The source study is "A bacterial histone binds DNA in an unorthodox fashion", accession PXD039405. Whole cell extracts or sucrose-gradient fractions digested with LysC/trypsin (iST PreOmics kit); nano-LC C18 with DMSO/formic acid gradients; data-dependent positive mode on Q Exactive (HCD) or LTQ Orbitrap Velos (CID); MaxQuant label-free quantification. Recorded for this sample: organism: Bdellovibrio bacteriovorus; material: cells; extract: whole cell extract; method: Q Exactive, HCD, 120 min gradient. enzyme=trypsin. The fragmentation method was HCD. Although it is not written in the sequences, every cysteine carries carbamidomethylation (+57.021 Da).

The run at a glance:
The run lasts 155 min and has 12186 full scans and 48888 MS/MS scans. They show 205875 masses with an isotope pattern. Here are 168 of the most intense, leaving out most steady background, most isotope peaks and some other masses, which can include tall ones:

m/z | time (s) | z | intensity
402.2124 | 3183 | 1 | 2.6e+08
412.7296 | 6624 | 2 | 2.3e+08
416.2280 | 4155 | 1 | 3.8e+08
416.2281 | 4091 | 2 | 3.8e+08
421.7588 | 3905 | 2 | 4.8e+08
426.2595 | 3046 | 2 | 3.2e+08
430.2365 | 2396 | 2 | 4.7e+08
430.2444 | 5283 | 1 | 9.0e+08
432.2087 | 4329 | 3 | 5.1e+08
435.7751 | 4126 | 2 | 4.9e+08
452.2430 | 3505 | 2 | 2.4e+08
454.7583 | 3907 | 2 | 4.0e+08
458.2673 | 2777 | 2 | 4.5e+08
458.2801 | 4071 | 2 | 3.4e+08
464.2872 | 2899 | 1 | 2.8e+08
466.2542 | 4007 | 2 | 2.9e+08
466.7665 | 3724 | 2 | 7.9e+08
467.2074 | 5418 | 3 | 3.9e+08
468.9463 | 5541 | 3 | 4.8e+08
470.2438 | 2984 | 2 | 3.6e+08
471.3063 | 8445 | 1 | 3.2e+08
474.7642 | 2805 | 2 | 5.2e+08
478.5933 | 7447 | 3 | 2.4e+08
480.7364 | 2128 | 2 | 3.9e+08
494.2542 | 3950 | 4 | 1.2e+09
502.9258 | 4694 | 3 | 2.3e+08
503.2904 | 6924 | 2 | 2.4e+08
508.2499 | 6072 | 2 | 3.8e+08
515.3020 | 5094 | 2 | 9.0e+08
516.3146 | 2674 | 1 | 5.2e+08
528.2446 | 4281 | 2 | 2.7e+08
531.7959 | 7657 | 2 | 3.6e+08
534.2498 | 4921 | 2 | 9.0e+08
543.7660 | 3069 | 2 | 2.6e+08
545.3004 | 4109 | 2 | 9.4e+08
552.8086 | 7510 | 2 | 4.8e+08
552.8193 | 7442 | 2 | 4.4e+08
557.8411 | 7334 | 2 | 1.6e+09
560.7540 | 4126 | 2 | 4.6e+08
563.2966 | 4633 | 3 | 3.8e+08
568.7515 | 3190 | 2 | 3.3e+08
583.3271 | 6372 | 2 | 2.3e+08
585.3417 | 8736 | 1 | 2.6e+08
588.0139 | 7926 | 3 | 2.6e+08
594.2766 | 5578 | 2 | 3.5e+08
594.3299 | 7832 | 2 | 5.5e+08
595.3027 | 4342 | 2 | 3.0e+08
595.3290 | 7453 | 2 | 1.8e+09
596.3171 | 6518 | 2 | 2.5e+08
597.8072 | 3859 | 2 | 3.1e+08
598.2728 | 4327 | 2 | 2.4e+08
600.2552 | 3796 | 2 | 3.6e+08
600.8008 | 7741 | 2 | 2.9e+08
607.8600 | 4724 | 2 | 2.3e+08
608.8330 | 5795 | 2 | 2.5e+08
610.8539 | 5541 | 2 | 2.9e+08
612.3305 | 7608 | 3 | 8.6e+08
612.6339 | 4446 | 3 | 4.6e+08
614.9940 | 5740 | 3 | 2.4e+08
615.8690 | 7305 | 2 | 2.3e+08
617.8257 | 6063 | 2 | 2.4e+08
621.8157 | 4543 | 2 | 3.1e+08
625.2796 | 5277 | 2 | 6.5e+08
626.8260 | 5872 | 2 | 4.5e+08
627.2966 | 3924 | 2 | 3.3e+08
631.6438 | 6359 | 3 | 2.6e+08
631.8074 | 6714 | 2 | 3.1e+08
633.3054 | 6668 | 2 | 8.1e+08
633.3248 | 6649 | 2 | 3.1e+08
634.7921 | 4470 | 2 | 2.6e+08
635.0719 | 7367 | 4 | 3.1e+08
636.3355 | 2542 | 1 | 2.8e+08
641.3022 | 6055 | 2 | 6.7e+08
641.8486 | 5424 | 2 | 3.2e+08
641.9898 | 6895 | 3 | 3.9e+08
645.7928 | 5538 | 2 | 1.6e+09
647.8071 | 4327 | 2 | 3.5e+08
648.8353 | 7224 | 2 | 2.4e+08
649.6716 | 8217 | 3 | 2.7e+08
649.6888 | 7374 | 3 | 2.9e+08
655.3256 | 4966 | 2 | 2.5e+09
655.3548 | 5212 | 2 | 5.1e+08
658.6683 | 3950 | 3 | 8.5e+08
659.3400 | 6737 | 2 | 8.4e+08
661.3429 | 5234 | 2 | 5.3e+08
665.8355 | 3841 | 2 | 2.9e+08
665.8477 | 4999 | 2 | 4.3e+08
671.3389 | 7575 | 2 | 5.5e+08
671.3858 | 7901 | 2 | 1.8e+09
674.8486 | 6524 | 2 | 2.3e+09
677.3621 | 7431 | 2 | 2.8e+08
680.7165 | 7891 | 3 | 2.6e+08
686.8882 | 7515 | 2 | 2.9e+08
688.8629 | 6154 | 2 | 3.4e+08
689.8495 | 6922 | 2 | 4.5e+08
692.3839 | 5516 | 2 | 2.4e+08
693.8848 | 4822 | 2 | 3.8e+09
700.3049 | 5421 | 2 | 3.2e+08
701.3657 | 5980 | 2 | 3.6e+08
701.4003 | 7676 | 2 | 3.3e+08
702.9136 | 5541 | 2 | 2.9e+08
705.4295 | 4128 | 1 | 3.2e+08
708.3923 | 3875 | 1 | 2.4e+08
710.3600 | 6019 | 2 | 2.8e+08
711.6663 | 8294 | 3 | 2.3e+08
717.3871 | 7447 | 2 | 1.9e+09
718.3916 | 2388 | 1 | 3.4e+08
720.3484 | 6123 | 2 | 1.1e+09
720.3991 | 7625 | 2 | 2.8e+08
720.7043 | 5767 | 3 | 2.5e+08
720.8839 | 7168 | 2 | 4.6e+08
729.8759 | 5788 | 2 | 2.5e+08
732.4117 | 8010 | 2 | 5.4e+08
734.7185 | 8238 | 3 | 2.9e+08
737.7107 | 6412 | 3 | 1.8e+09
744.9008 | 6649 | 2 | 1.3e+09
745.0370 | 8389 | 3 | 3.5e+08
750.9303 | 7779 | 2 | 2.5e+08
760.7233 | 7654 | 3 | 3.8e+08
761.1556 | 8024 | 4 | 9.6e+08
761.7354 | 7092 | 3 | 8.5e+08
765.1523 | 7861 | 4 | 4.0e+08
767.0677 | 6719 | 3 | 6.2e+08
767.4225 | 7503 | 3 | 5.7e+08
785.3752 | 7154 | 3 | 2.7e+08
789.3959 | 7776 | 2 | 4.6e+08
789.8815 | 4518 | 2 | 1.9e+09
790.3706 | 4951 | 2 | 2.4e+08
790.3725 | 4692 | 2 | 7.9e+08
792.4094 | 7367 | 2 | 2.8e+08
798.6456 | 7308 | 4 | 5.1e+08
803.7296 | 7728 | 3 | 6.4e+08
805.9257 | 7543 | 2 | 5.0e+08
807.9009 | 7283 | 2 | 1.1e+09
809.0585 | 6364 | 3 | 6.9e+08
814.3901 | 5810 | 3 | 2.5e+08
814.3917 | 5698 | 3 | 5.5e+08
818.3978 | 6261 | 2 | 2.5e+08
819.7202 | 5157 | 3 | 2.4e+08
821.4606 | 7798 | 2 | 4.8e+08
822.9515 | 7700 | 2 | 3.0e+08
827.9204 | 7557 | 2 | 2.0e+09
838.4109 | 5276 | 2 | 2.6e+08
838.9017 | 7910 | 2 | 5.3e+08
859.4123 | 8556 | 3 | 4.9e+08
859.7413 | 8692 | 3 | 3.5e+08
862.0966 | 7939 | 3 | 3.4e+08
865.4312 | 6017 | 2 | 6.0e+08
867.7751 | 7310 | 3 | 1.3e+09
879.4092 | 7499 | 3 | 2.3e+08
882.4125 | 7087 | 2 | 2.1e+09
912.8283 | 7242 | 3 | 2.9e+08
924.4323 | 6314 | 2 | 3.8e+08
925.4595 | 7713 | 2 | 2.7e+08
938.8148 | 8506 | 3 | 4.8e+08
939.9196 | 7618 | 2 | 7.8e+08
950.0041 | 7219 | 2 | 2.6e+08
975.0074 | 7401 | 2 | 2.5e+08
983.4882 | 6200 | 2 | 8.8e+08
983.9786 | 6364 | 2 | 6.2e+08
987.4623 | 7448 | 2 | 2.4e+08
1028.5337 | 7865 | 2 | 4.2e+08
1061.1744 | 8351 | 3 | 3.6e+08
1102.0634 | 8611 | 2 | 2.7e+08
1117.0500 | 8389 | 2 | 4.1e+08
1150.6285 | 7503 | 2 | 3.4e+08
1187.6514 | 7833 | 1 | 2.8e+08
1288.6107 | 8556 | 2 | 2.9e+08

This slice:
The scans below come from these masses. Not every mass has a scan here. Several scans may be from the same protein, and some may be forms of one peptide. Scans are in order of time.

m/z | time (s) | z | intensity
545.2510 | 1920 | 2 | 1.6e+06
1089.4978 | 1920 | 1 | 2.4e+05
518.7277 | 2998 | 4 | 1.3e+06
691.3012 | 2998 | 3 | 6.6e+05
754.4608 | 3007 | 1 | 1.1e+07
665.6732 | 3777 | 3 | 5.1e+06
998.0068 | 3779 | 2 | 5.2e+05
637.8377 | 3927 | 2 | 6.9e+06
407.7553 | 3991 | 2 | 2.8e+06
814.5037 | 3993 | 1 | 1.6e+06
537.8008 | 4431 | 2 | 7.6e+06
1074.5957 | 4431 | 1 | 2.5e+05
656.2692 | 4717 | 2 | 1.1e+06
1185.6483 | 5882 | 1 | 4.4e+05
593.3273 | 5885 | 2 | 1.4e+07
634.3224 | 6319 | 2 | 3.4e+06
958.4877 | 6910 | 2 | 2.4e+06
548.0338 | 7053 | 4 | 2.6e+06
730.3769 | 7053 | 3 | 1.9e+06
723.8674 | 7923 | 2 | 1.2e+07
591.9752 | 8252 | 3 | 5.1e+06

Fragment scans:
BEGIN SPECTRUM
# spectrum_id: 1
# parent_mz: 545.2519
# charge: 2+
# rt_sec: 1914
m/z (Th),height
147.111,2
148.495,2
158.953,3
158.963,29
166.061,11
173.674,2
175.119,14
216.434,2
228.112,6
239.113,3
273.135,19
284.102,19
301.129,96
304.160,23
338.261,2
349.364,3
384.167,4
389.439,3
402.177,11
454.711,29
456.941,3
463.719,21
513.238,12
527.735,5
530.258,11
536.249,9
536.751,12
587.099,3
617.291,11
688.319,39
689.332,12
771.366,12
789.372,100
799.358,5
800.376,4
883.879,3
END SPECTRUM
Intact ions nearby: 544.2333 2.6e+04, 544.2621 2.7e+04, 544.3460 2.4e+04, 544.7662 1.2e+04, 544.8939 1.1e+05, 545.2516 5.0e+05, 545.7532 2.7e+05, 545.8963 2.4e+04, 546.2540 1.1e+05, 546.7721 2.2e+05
Putative peptide: YHTASPEER (0.99)
Explained peaks: y1 (175.119), internal-HT (239.113), a2 (273.135), b2 (301.129), y2 (304.160), b3-H2O (384.167), b3 (402.177), y8-H2O++ (454.711), y8++ (463.719), y4 (530.258), precursor-H2O++ (536.249), precursor-H2O++ 13C (536.751), y5 (617.291), y6 (688.319), y7-H2O (771.366), y7 (789.372)

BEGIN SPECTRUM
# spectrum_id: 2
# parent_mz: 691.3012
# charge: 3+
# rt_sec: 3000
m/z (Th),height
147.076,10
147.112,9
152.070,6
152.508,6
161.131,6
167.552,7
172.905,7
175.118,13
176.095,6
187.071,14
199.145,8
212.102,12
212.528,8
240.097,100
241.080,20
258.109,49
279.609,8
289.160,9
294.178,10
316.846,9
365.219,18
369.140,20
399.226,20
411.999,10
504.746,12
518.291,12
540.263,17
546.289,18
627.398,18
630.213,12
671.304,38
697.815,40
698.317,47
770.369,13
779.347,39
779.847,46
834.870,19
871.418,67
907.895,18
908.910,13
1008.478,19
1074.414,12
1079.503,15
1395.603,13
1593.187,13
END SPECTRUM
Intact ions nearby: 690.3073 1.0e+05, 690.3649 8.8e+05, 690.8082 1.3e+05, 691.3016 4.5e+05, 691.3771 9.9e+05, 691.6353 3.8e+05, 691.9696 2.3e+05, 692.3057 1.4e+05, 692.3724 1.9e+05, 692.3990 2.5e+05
Putative peptide: EQEQYGEEAHTVMNHNR (0.99)
Explained peaks: y1 (175.118), internal-GE (187.071), b2-H2O (240.097), b2-NH3 (241.080), b2 (258.109), y2 (289.160), b3-H2O (369.140), y8++ (504.746), y4 (540.263), y5 (671.304), y12++ (697.815), y12++ 13C (698.317), y6 (770.369), y13++ (779.347), y13++ 13C (779.847), y14-NH3++ (834.870), y7 (871.418), y15++ (907.895), y8 (1008.478)

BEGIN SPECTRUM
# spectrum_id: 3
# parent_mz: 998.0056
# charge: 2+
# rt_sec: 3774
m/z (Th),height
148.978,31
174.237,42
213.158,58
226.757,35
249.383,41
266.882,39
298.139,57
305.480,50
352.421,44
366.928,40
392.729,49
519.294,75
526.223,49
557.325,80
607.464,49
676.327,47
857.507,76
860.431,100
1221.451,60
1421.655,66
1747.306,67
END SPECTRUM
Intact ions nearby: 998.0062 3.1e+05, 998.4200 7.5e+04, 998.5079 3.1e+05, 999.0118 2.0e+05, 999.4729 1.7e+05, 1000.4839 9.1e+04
Putative peptide: VLIEQHNTAESESPEAIK (0.60)
Explained peaks: b2 (213.158), internal-PEA (298.139), y5 (557.325), b12++ (676.327), y8 (860.431), b13-NH3 (1421.655)

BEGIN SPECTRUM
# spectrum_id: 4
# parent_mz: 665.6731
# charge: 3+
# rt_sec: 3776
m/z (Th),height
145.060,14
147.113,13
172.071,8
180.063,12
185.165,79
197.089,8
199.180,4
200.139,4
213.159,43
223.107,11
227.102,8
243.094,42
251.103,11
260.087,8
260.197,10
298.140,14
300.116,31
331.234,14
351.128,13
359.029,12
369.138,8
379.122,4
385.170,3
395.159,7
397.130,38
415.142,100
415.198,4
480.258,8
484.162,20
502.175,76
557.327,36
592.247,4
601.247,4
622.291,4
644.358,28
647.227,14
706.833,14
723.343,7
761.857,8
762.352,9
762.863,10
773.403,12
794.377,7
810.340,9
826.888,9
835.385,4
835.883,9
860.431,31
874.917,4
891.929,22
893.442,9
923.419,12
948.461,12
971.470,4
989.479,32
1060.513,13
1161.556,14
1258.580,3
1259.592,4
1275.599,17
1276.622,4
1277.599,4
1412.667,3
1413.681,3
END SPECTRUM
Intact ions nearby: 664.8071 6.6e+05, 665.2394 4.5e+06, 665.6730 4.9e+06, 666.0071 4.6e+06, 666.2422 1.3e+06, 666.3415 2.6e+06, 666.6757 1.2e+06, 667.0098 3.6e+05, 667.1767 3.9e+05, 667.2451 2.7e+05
Putative peptide: VLIEQHNTAESESPEAIK (0.99)
Explained peaks: y1 (147.113), a2 (185.165), b2 (213.159), internal-PE (227.102), y2 (260.197), internal-PEA (298.140), y3 (331.234), internal-SPEA (385.170), y5 (557.327), y6 (644.358), y13++ (706.833), y14-H2O++ (761.857), y14-NH3++ (762.352), y7 (773.403), y15++ (835.385), y8 (860.431), y16++ (891.929), y17++ (948.461), y9-H2O (971.470), y9 (989.479), y10 (1060.513), y11 (1161.556), y12-NH3 (1258.580), y12-NH3 13C (1259.592), y12 (1275.599), y13 (1412.667), y13 13C (1413.681)

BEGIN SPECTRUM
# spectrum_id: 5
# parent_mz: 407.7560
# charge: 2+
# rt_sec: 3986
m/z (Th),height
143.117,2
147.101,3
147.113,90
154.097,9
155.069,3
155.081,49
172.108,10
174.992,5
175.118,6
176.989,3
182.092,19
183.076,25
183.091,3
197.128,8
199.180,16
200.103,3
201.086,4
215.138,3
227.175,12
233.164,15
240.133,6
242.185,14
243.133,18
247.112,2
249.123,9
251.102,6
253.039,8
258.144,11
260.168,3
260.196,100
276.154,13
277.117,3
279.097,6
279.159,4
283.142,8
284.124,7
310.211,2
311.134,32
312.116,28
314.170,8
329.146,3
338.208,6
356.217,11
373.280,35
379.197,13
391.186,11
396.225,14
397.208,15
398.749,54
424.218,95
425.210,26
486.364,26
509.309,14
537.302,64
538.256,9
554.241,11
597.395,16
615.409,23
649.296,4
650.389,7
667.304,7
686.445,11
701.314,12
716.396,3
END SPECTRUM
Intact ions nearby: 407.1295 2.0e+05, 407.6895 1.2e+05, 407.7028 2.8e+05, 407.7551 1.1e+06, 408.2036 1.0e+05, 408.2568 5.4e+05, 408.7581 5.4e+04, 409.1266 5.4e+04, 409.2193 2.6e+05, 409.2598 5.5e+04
Putative peptide: QAELILK (0.99)
Explained peaks: y1 (147.113), a2 (172.108), b2-H2O (182.092), b2-NH3 (183.076), internal-LI-CO (199.180), b2 (200.103), internal-AE (201.086), internal-EL-CO (215.138), internal-LI (227.175), y2-H2O (242.185), internal-EL (243.133), y2 (260.196), b3-H2O (311.134), b3-NH3 (312.116), internal-AEL (314.170), b3 (329.146), internal-ELI-H2O (338.208), internal-ELI (356.217), y3 (373.280), precursor-H2O++ (398.749), b4-H2O (424.218), y4 (486.364), b5-H2O (537.302), y5-H2O (597.395), y5 (615.409), b6-H2O (650.389), y6 (686.445)

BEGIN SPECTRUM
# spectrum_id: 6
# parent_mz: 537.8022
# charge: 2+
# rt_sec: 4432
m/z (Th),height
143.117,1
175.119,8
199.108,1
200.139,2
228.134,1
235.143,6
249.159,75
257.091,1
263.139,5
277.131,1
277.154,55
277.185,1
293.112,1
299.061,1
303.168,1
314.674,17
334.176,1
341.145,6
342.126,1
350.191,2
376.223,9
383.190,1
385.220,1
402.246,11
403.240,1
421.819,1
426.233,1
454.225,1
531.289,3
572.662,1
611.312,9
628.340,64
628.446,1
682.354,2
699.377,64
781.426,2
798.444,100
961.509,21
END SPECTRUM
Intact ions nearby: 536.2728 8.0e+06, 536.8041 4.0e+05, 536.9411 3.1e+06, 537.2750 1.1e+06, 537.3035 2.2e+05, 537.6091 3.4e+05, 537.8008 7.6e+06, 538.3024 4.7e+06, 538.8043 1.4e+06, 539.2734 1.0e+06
Putative peptide: IYVAPENLR (0.99)
Explained peaks: y1 (175.119), internal-NL-CO (200.139), internal-NL (228.134), internal-YV-CO (235.143), a2 (249.159), internal-YV (263.139), b2 (277.154), y5++ (314.674), internal-YVA (334.176), internal-PEN (341.145), y6++ (350.191), b3 (376.223), y3-NH3 (385.220), y3 (402.246), y4 (531.289), y5-NH3 (611.312), y5 (628.340), y6-NH3 (682.354), y6 (699.377), y7-NH3 (781.426), y7 (798.444), y8 (961.509)

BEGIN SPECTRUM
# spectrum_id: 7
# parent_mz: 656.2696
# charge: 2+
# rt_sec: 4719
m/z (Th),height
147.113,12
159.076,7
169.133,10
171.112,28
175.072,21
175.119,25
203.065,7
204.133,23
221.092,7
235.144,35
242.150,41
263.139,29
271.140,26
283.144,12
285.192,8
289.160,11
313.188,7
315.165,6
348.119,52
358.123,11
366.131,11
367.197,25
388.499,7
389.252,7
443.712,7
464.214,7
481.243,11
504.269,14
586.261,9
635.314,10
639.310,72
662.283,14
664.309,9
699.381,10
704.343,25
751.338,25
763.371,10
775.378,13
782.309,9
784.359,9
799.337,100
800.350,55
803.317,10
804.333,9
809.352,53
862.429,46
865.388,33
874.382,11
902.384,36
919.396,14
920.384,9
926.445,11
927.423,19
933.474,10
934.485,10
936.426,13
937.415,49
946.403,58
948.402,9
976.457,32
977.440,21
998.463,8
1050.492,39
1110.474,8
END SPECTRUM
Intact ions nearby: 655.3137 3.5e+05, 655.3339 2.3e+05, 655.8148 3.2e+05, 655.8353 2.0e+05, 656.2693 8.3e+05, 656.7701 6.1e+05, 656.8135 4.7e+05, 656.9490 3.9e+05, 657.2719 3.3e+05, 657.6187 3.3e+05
Putative peptide: DSYFCGTNYGK (0.99)
Explained peaks: y1 (147.113), a2 (175.072), b2 (203.065), y2 (204.133), b3-H2O (348.119), b3 (366.131), y3 (367.197), y4-NH3 (464.214), y4 (481.243), y6 (639.310), y7-NH3 (782.309), y7 (799.337), y8 (946.403)
Likely co-fragmented peptide: VYIQFNSGDNR (2+), giving y1 (175.119), b2 (263.139), y2 (289.160), y6 (662.283), y7 (809.352), y8 (937.415), y9 (1050.492)

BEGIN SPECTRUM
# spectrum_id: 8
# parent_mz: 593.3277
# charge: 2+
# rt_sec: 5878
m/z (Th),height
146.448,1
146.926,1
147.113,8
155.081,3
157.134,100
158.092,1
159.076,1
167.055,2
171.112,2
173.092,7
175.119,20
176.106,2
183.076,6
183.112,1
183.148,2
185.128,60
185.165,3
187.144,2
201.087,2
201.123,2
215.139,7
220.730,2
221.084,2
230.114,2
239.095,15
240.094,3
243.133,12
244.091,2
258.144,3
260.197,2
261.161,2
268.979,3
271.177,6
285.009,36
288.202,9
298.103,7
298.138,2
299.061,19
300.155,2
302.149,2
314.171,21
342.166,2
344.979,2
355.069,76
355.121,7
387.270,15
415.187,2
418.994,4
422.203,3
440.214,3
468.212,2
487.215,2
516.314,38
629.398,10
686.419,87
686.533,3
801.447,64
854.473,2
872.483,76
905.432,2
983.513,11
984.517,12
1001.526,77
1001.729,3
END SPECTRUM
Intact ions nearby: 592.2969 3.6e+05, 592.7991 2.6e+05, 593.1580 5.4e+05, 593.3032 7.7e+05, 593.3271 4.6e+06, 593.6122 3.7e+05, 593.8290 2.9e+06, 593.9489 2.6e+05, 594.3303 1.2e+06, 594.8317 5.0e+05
Putative peptide: ALEADGIEVIR (0.99)
Explained peaks: a2 (157.134), y1-NH3 (158.092), internal-GI (171.112), internal-EA-CO (173.092), y1 (175.119), internal-EA-H2O (183.076), b2 (185.128), internal-EA (201.087), internal-LE-CO (215.139), internal-LE (243.133), internal-ADG (244.091), y2-NH3 (271.177), y2 (288.202), internal-GIE (300.155), b3 (314.171), y3 (387.270), y4 (516.314), y5 (629.398), y6 (686.419), y7 (801.447), y8-H2O (854.473), y8 (872.483), y9-H2O (983.513), y9-H2O 13C (984.517), y9 (1001.526)

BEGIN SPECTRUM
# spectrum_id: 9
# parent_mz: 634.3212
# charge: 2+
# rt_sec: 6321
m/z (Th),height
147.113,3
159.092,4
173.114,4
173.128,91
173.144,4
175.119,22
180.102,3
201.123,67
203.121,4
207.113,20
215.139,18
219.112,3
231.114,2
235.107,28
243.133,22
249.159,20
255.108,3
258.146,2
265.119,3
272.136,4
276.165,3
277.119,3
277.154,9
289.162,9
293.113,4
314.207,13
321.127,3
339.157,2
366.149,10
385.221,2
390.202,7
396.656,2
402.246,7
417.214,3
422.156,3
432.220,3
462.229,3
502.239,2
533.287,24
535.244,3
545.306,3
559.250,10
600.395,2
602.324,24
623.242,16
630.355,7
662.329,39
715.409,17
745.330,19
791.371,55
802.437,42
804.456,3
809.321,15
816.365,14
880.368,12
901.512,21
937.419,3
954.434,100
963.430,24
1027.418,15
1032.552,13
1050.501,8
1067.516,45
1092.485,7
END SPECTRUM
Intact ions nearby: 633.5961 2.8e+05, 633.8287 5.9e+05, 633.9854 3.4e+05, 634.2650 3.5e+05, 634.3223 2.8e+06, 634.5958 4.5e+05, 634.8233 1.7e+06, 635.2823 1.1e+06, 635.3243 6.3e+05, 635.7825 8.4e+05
Putative peptide: SIIYEEMLNR (0.99)
Explained peaks: a2 (173.128), y1 (175.119), b2 (201.123), internal-IY-CO (249.159), internal-YE-CO (265.119), y2-NH3 (272.136), internal-IY (277.154), y2 (289.162), internal-YE (293.113), b3 (314.207), y3-NH3 (385.221), y3 (402.246), internal-YEE (422.156), y4 (533.287), internal-IYEE (535.244), y5 (662.329), y6 (791.371), y7 (954.434), y8-NH3 (1050.501), y8 (1067.516)

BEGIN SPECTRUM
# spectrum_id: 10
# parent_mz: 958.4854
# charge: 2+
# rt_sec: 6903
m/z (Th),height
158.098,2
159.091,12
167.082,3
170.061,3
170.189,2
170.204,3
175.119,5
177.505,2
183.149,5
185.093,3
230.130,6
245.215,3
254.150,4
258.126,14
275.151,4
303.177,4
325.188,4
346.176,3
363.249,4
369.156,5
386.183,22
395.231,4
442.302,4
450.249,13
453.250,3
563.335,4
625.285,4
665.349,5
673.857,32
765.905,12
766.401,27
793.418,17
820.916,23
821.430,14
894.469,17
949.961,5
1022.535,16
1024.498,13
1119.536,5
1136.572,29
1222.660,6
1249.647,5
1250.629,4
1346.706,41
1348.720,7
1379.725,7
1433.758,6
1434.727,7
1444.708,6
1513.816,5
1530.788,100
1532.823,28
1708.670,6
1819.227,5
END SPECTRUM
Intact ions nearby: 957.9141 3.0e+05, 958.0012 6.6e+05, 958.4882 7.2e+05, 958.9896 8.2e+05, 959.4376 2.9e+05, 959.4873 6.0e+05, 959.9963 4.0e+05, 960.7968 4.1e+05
Putative peptide: WAQPSPINQTTEIFQR (0.99)
Explained peaks: imm W (159.091), internal-PS-H2O (167.082), y1 (175.119), internal-PS (185.093), a2 (230.130), b2 (258.126), y2 (303.177), internal-PIN (325.188), b3-NH3 (369.156), b3 (386.183), internal-PSPI (395.231), y3 (450.249), y4 (563.335), y11-NH3++ (665.349), y11++ (673.857), y13++ (765.905), y6 (793.418), y14-H2O++ (820.916), y14-NH3++ (821.430), y7 (894.469), precursor-NH3++ (949.961), y8 (1022.535), y9-NH3 (1119.536), y9 (1136.572), y10 (1249.647), y11 (1346.706), y12 (1433.758), y13 (1530.788)

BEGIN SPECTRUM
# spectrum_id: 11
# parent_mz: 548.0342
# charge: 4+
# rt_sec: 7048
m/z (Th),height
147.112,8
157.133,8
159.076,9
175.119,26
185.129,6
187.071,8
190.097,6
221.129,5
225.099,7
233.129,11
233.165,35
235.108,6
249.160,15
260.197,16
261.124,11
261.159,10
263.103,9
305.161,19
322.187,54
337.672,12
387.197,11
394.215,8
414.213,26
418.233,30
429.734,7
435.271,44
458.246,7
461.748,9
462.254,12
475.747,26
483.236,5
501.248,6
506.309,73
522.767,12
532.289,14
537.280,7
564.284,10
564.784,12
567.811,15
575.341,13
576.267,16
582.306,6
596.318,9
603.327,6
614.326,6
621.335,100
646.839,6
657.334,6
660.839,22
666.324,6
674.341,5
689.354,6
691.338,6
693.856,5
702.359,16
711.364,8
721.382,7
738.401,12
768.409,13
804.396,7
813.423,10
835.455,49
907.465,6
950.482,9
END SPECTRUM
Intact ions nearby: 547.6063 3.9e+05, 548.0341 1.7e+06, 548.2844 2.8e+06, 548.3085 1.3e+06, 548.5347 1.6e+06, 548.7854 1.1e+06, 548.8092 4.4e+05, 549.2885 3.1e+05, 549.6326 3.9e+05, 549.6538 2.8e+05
Putative peptide: YIHSVGVGHLAGETFDAIFR (0.99)
Explained peaks: internal-LA-CO (157.133), internal-GE-CO (159.076), y1 (175.119), internal-LA (185.129), internal-GE (187.071), internal-HS (225.099), internal-IF-CO (233.165), internal-FD-CO (235.108), a2 (249.160), internal-IF (261.159), internal-FD (263.103), y2-NH3 (305.161), y2 (322.187), b3 (414.213), y3 (435.271), b9++ (475.747), b4-H2O (483.236), b4 (501.248), y4 (506.309), b10++ (532.289), b11++ (567.811), b5-H2O (582.306), b12++ (596.318), y5-H2O (603.327), y5 (621.335), b6 (657.334), b13++ (660.839), b14-H2O++ (702.359), b14++ (711.364), b7-H2O (738.401), y6 (768.409), b8 (813.423), b9 (950.482)

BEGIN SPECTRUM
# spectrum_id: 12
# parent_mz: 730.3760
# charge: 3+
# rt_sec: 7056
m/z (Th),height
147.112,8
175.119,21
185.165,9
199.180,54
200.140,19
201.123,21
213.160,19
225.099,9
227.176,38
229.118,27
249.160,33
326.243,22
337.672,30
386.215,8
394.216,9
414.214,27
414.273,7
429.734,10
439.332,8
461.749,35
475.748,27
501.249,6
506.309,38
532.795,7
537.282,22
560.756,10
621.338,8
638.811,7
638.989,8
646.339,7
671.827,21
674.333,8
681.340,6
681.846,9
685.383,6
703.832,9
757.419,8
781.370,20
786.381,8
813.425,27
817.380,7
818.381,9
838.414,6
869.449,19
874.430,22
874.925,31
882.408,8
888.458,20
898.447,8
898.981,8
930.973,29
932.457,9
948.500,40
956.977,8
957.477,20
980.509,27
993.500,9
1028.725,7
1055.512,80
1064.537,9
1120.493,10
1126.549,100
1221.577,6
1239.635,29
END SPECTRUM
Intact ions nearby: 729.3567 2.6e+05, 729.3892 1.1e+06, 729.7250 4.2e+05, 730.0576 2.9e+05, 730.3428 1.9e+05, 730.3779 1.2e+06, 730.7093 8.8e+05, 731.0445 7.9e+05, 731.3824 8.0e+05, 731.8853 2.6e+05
Same neutral mass as scan 11, at another charge and at about the same time. The peaks in common include that scan's b3, b4, b8, b9++, y1, y4 and y5.
Putative peptide: YIHSVGVGHLAGETFDAIFR (0.99)
Explained peaks: y1 (175.119), a2 (249.160), a3 (386.215), b3 (414.214), b9++ (475.748), b4 (501.249), y4 (506.309), y5 (621.338), b8 (813.425), y7 (869.449), y17++ (888.458), b9-H2O (932.457), y18++ (956.977), y9 (1055.512), y10 (1126.549), y11 (1239.635)

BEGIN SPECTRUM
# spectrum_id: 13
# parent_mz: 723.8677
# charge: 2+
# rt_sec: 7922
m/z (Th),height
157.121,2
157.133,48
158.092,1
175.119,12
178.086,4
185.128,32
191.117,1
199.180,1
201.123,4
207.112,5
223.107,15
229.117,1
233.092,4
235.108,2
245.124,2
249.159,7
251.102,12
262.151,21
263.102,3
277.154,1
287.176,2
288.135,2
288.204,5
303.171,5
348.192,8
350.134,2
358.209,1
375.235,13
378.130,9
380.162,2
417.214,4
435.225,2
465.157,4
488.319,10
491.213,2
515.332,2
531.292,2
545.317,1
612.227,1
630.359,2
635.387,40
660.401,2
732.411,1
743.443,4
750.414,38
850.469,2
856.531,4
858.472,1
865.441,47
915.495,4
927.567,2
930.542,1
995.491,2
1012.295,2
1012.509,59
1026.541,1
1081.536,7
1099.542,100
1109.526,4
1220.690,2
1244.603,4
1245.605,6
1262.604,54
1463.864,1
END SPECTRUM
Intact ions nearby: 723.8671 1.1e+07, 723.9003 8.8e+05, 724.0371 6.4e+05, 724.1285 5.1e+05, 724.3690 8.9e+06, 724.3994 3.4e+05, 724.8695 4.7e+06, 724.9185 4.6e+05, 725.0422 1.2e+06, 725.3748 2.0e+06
Putative peptide: ALYSFDDFLISR (0.99)
Explained peaks: a2 (157.133), y1-NH3 (158.092), y1 (175.119), b2 (185.128), internal-IS (201.123), internal-SF-CO (207.112), internal-YS-CO (223.107), internal-YS-H2O (233.092), internal-SF (235.108), y2-NH3 (245.124), internal-LY-CO (249.159), internal-YS (251.102), y2 (262.151), internal-FD (263.102), internal-LY (277.154), b3 (348.192), internal-SFD (350.134), y3-NH3 (358.209), y3 (375.235), internal-FDD (378.130), b4-H2O (417.214), b4 (435.225), y4 (488.319), internal-DDFL (491.213), y5 (635.387), y6-H2O (732.411), y6 (750.414), y7 (865.441), y8-NH3 (995.491), y8 (1012.509), y9-H2O (1081.536), y9 (1099.542), y10-H2O (1244.603), y10-H2O 13C (1245.605), y10 (1262.604)

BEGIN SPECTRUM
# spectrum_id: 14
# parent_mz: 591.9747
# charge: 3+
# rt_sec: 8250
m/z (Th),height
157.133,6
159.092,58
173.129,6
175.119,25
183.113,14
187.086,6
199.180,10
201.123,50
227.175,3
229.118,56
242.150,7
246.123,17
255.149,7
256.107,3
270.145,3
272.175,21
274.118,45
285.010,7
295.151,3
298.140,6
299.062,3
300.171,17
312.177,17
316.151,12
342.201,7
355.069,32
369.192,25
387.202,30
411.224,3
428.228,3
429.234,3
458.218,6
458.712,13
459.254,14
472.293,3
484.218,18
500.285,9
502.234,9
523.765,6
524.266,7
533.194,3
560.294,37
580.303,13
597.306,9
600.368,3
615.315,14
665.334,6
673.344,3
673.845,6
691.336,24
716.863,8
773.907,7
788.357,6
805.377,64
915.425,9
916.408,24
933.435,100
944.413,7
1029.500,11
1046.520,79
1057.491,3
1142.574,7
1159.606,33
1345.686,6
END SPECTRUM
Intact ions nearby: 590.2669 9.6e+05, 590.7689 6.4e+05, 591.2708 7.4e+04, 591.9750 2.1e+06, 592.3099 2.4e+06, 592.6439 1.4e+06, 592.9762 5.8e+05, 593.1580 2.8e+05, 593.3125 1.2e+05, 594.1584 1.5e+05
Putative peptide: IDLSWLIQNMTFHR (0.99)
Explained peaks: imm W (159.092), y1 (175.119), internal-LI-CO (199.180), a2 (201.123), internal-LI (227.175), b2 (229.118), internal-IQ (242.150), internal-SW-CO (246.123), internal-SW-H2O (256.107), internal-WL-CO (272.175), internal-SW (274.118), y2-NH3 (295.151), internal-DLS-H2O (298.140), internal-WL (300.171), y2 (312.177), internal-DLS (316.151), b3 (342.201), internal-LSW-H2O (369.192), internal-LSW (387.202), b4-H2O (411.224), b4 (429.234), y7-H2O++ (458.218), y7-NH3++ (458.712), internal-LSWL (500.285), y8++ (523.765), y8++ 13C (524.266), y4 (560.294), y9++ (580.303), b5-H2O (597.306), b5 (615.315), y10++ (673.344), y5 (691.336), y11++ (716.863), y6-NH3 (788.357), y6 (805.377), y7-H2O (915.425), y7-NH3 (916.408), y7 (933.435), y8-NH3 (1029.500), y8 (1046.520), y9-NH3 (1142.574), y9 (1159.606), y10 (1345.686)

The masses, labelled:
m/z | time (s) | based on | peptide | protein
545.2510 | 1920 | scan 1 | YHTASPEER | Putative hydrolase (Q6MQQ3)
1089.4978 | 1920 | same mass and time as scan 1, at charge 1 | YHTASPEER | Putative hydrolase (Q6MQQ3)
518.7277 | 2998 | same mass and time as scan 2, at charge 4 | EQEQYGEEAHTVMNHNR | Putative hydrolase (Q6MQQ3)
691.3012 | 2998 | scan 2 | EQEQYGEEAHTVMNHNR | Putative hydrolase (Q6MQQ3)
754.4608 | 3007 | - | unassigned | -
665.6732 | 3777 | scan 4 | VLIEQHNTAESESPEAIK | Putative hydrolase (Q6MQQ3)
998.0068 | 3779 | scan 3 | VLIEQHNTAESESPEAIK (uncertain) | Putative hydrolase (Q6MQQ3), if the peptide is right
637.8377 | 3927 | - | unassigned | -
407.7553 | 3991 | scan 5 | QAELILK | Putative hydrolase (Q6MQQ3)
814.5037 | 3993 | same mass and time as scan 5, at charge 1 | QAELILK | Putative hydrolase (Q6MQQ3)
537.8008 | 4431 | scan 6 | IYVAPENLR | Putative hydrolase (Q6MQQ3)
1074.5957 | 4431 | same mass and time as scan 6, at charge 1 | IYVAPENLR | Putative hydrolase (Q6MQQ3)
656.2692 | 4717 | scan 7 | DSYFCGTNYGK | Putative hydrolase (Q6MQQ3)
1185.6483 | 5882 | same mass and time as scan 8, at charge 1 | ALEADGIEVIR | Putative hydrolase (Q6MQQ3)
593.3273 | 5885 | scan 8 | ALEADGIEVIR | Putative hydrolase (Q6MQQ3)
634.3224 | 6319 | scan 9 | SIIYEEMLNR | Putative hydrolase (Q6MQQ3)
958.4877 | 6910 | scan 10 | WAQPSPINQTTEIFQR | Putative hydrolase (Q6MQQ3)
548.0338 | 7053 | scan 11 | YIHSVGVGHLAGETFDAIFR | Putative hydrolase (Q6MQQ3)
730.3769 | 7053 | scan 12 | YIHSVGVGHLAGETFDAIFR | Putative hydrolase (Q6MQQ3)
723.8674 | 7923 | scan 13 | ALYSFDDFLISR | Putative hydrolase (Q6MQQ3)
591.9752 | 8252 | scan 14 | IDLSWLIQNMTFHR | Putative hydrolase (Q6MQQ3)

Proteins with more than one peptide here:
- Scans 1, 2, 4, 5, 6, 7, 8, 9, 10, 11, 12, 13 and 14: 12 peptides of Putative hydrolase (Bd0407, Q6MQQ3). These scans cover residues 50-69, 121-137, 215-239, 252-263, 276-285, 334-351, 353-363, 373-381, 394-409 and 419-434 of its 438 residues. Scan 3 may belong here too.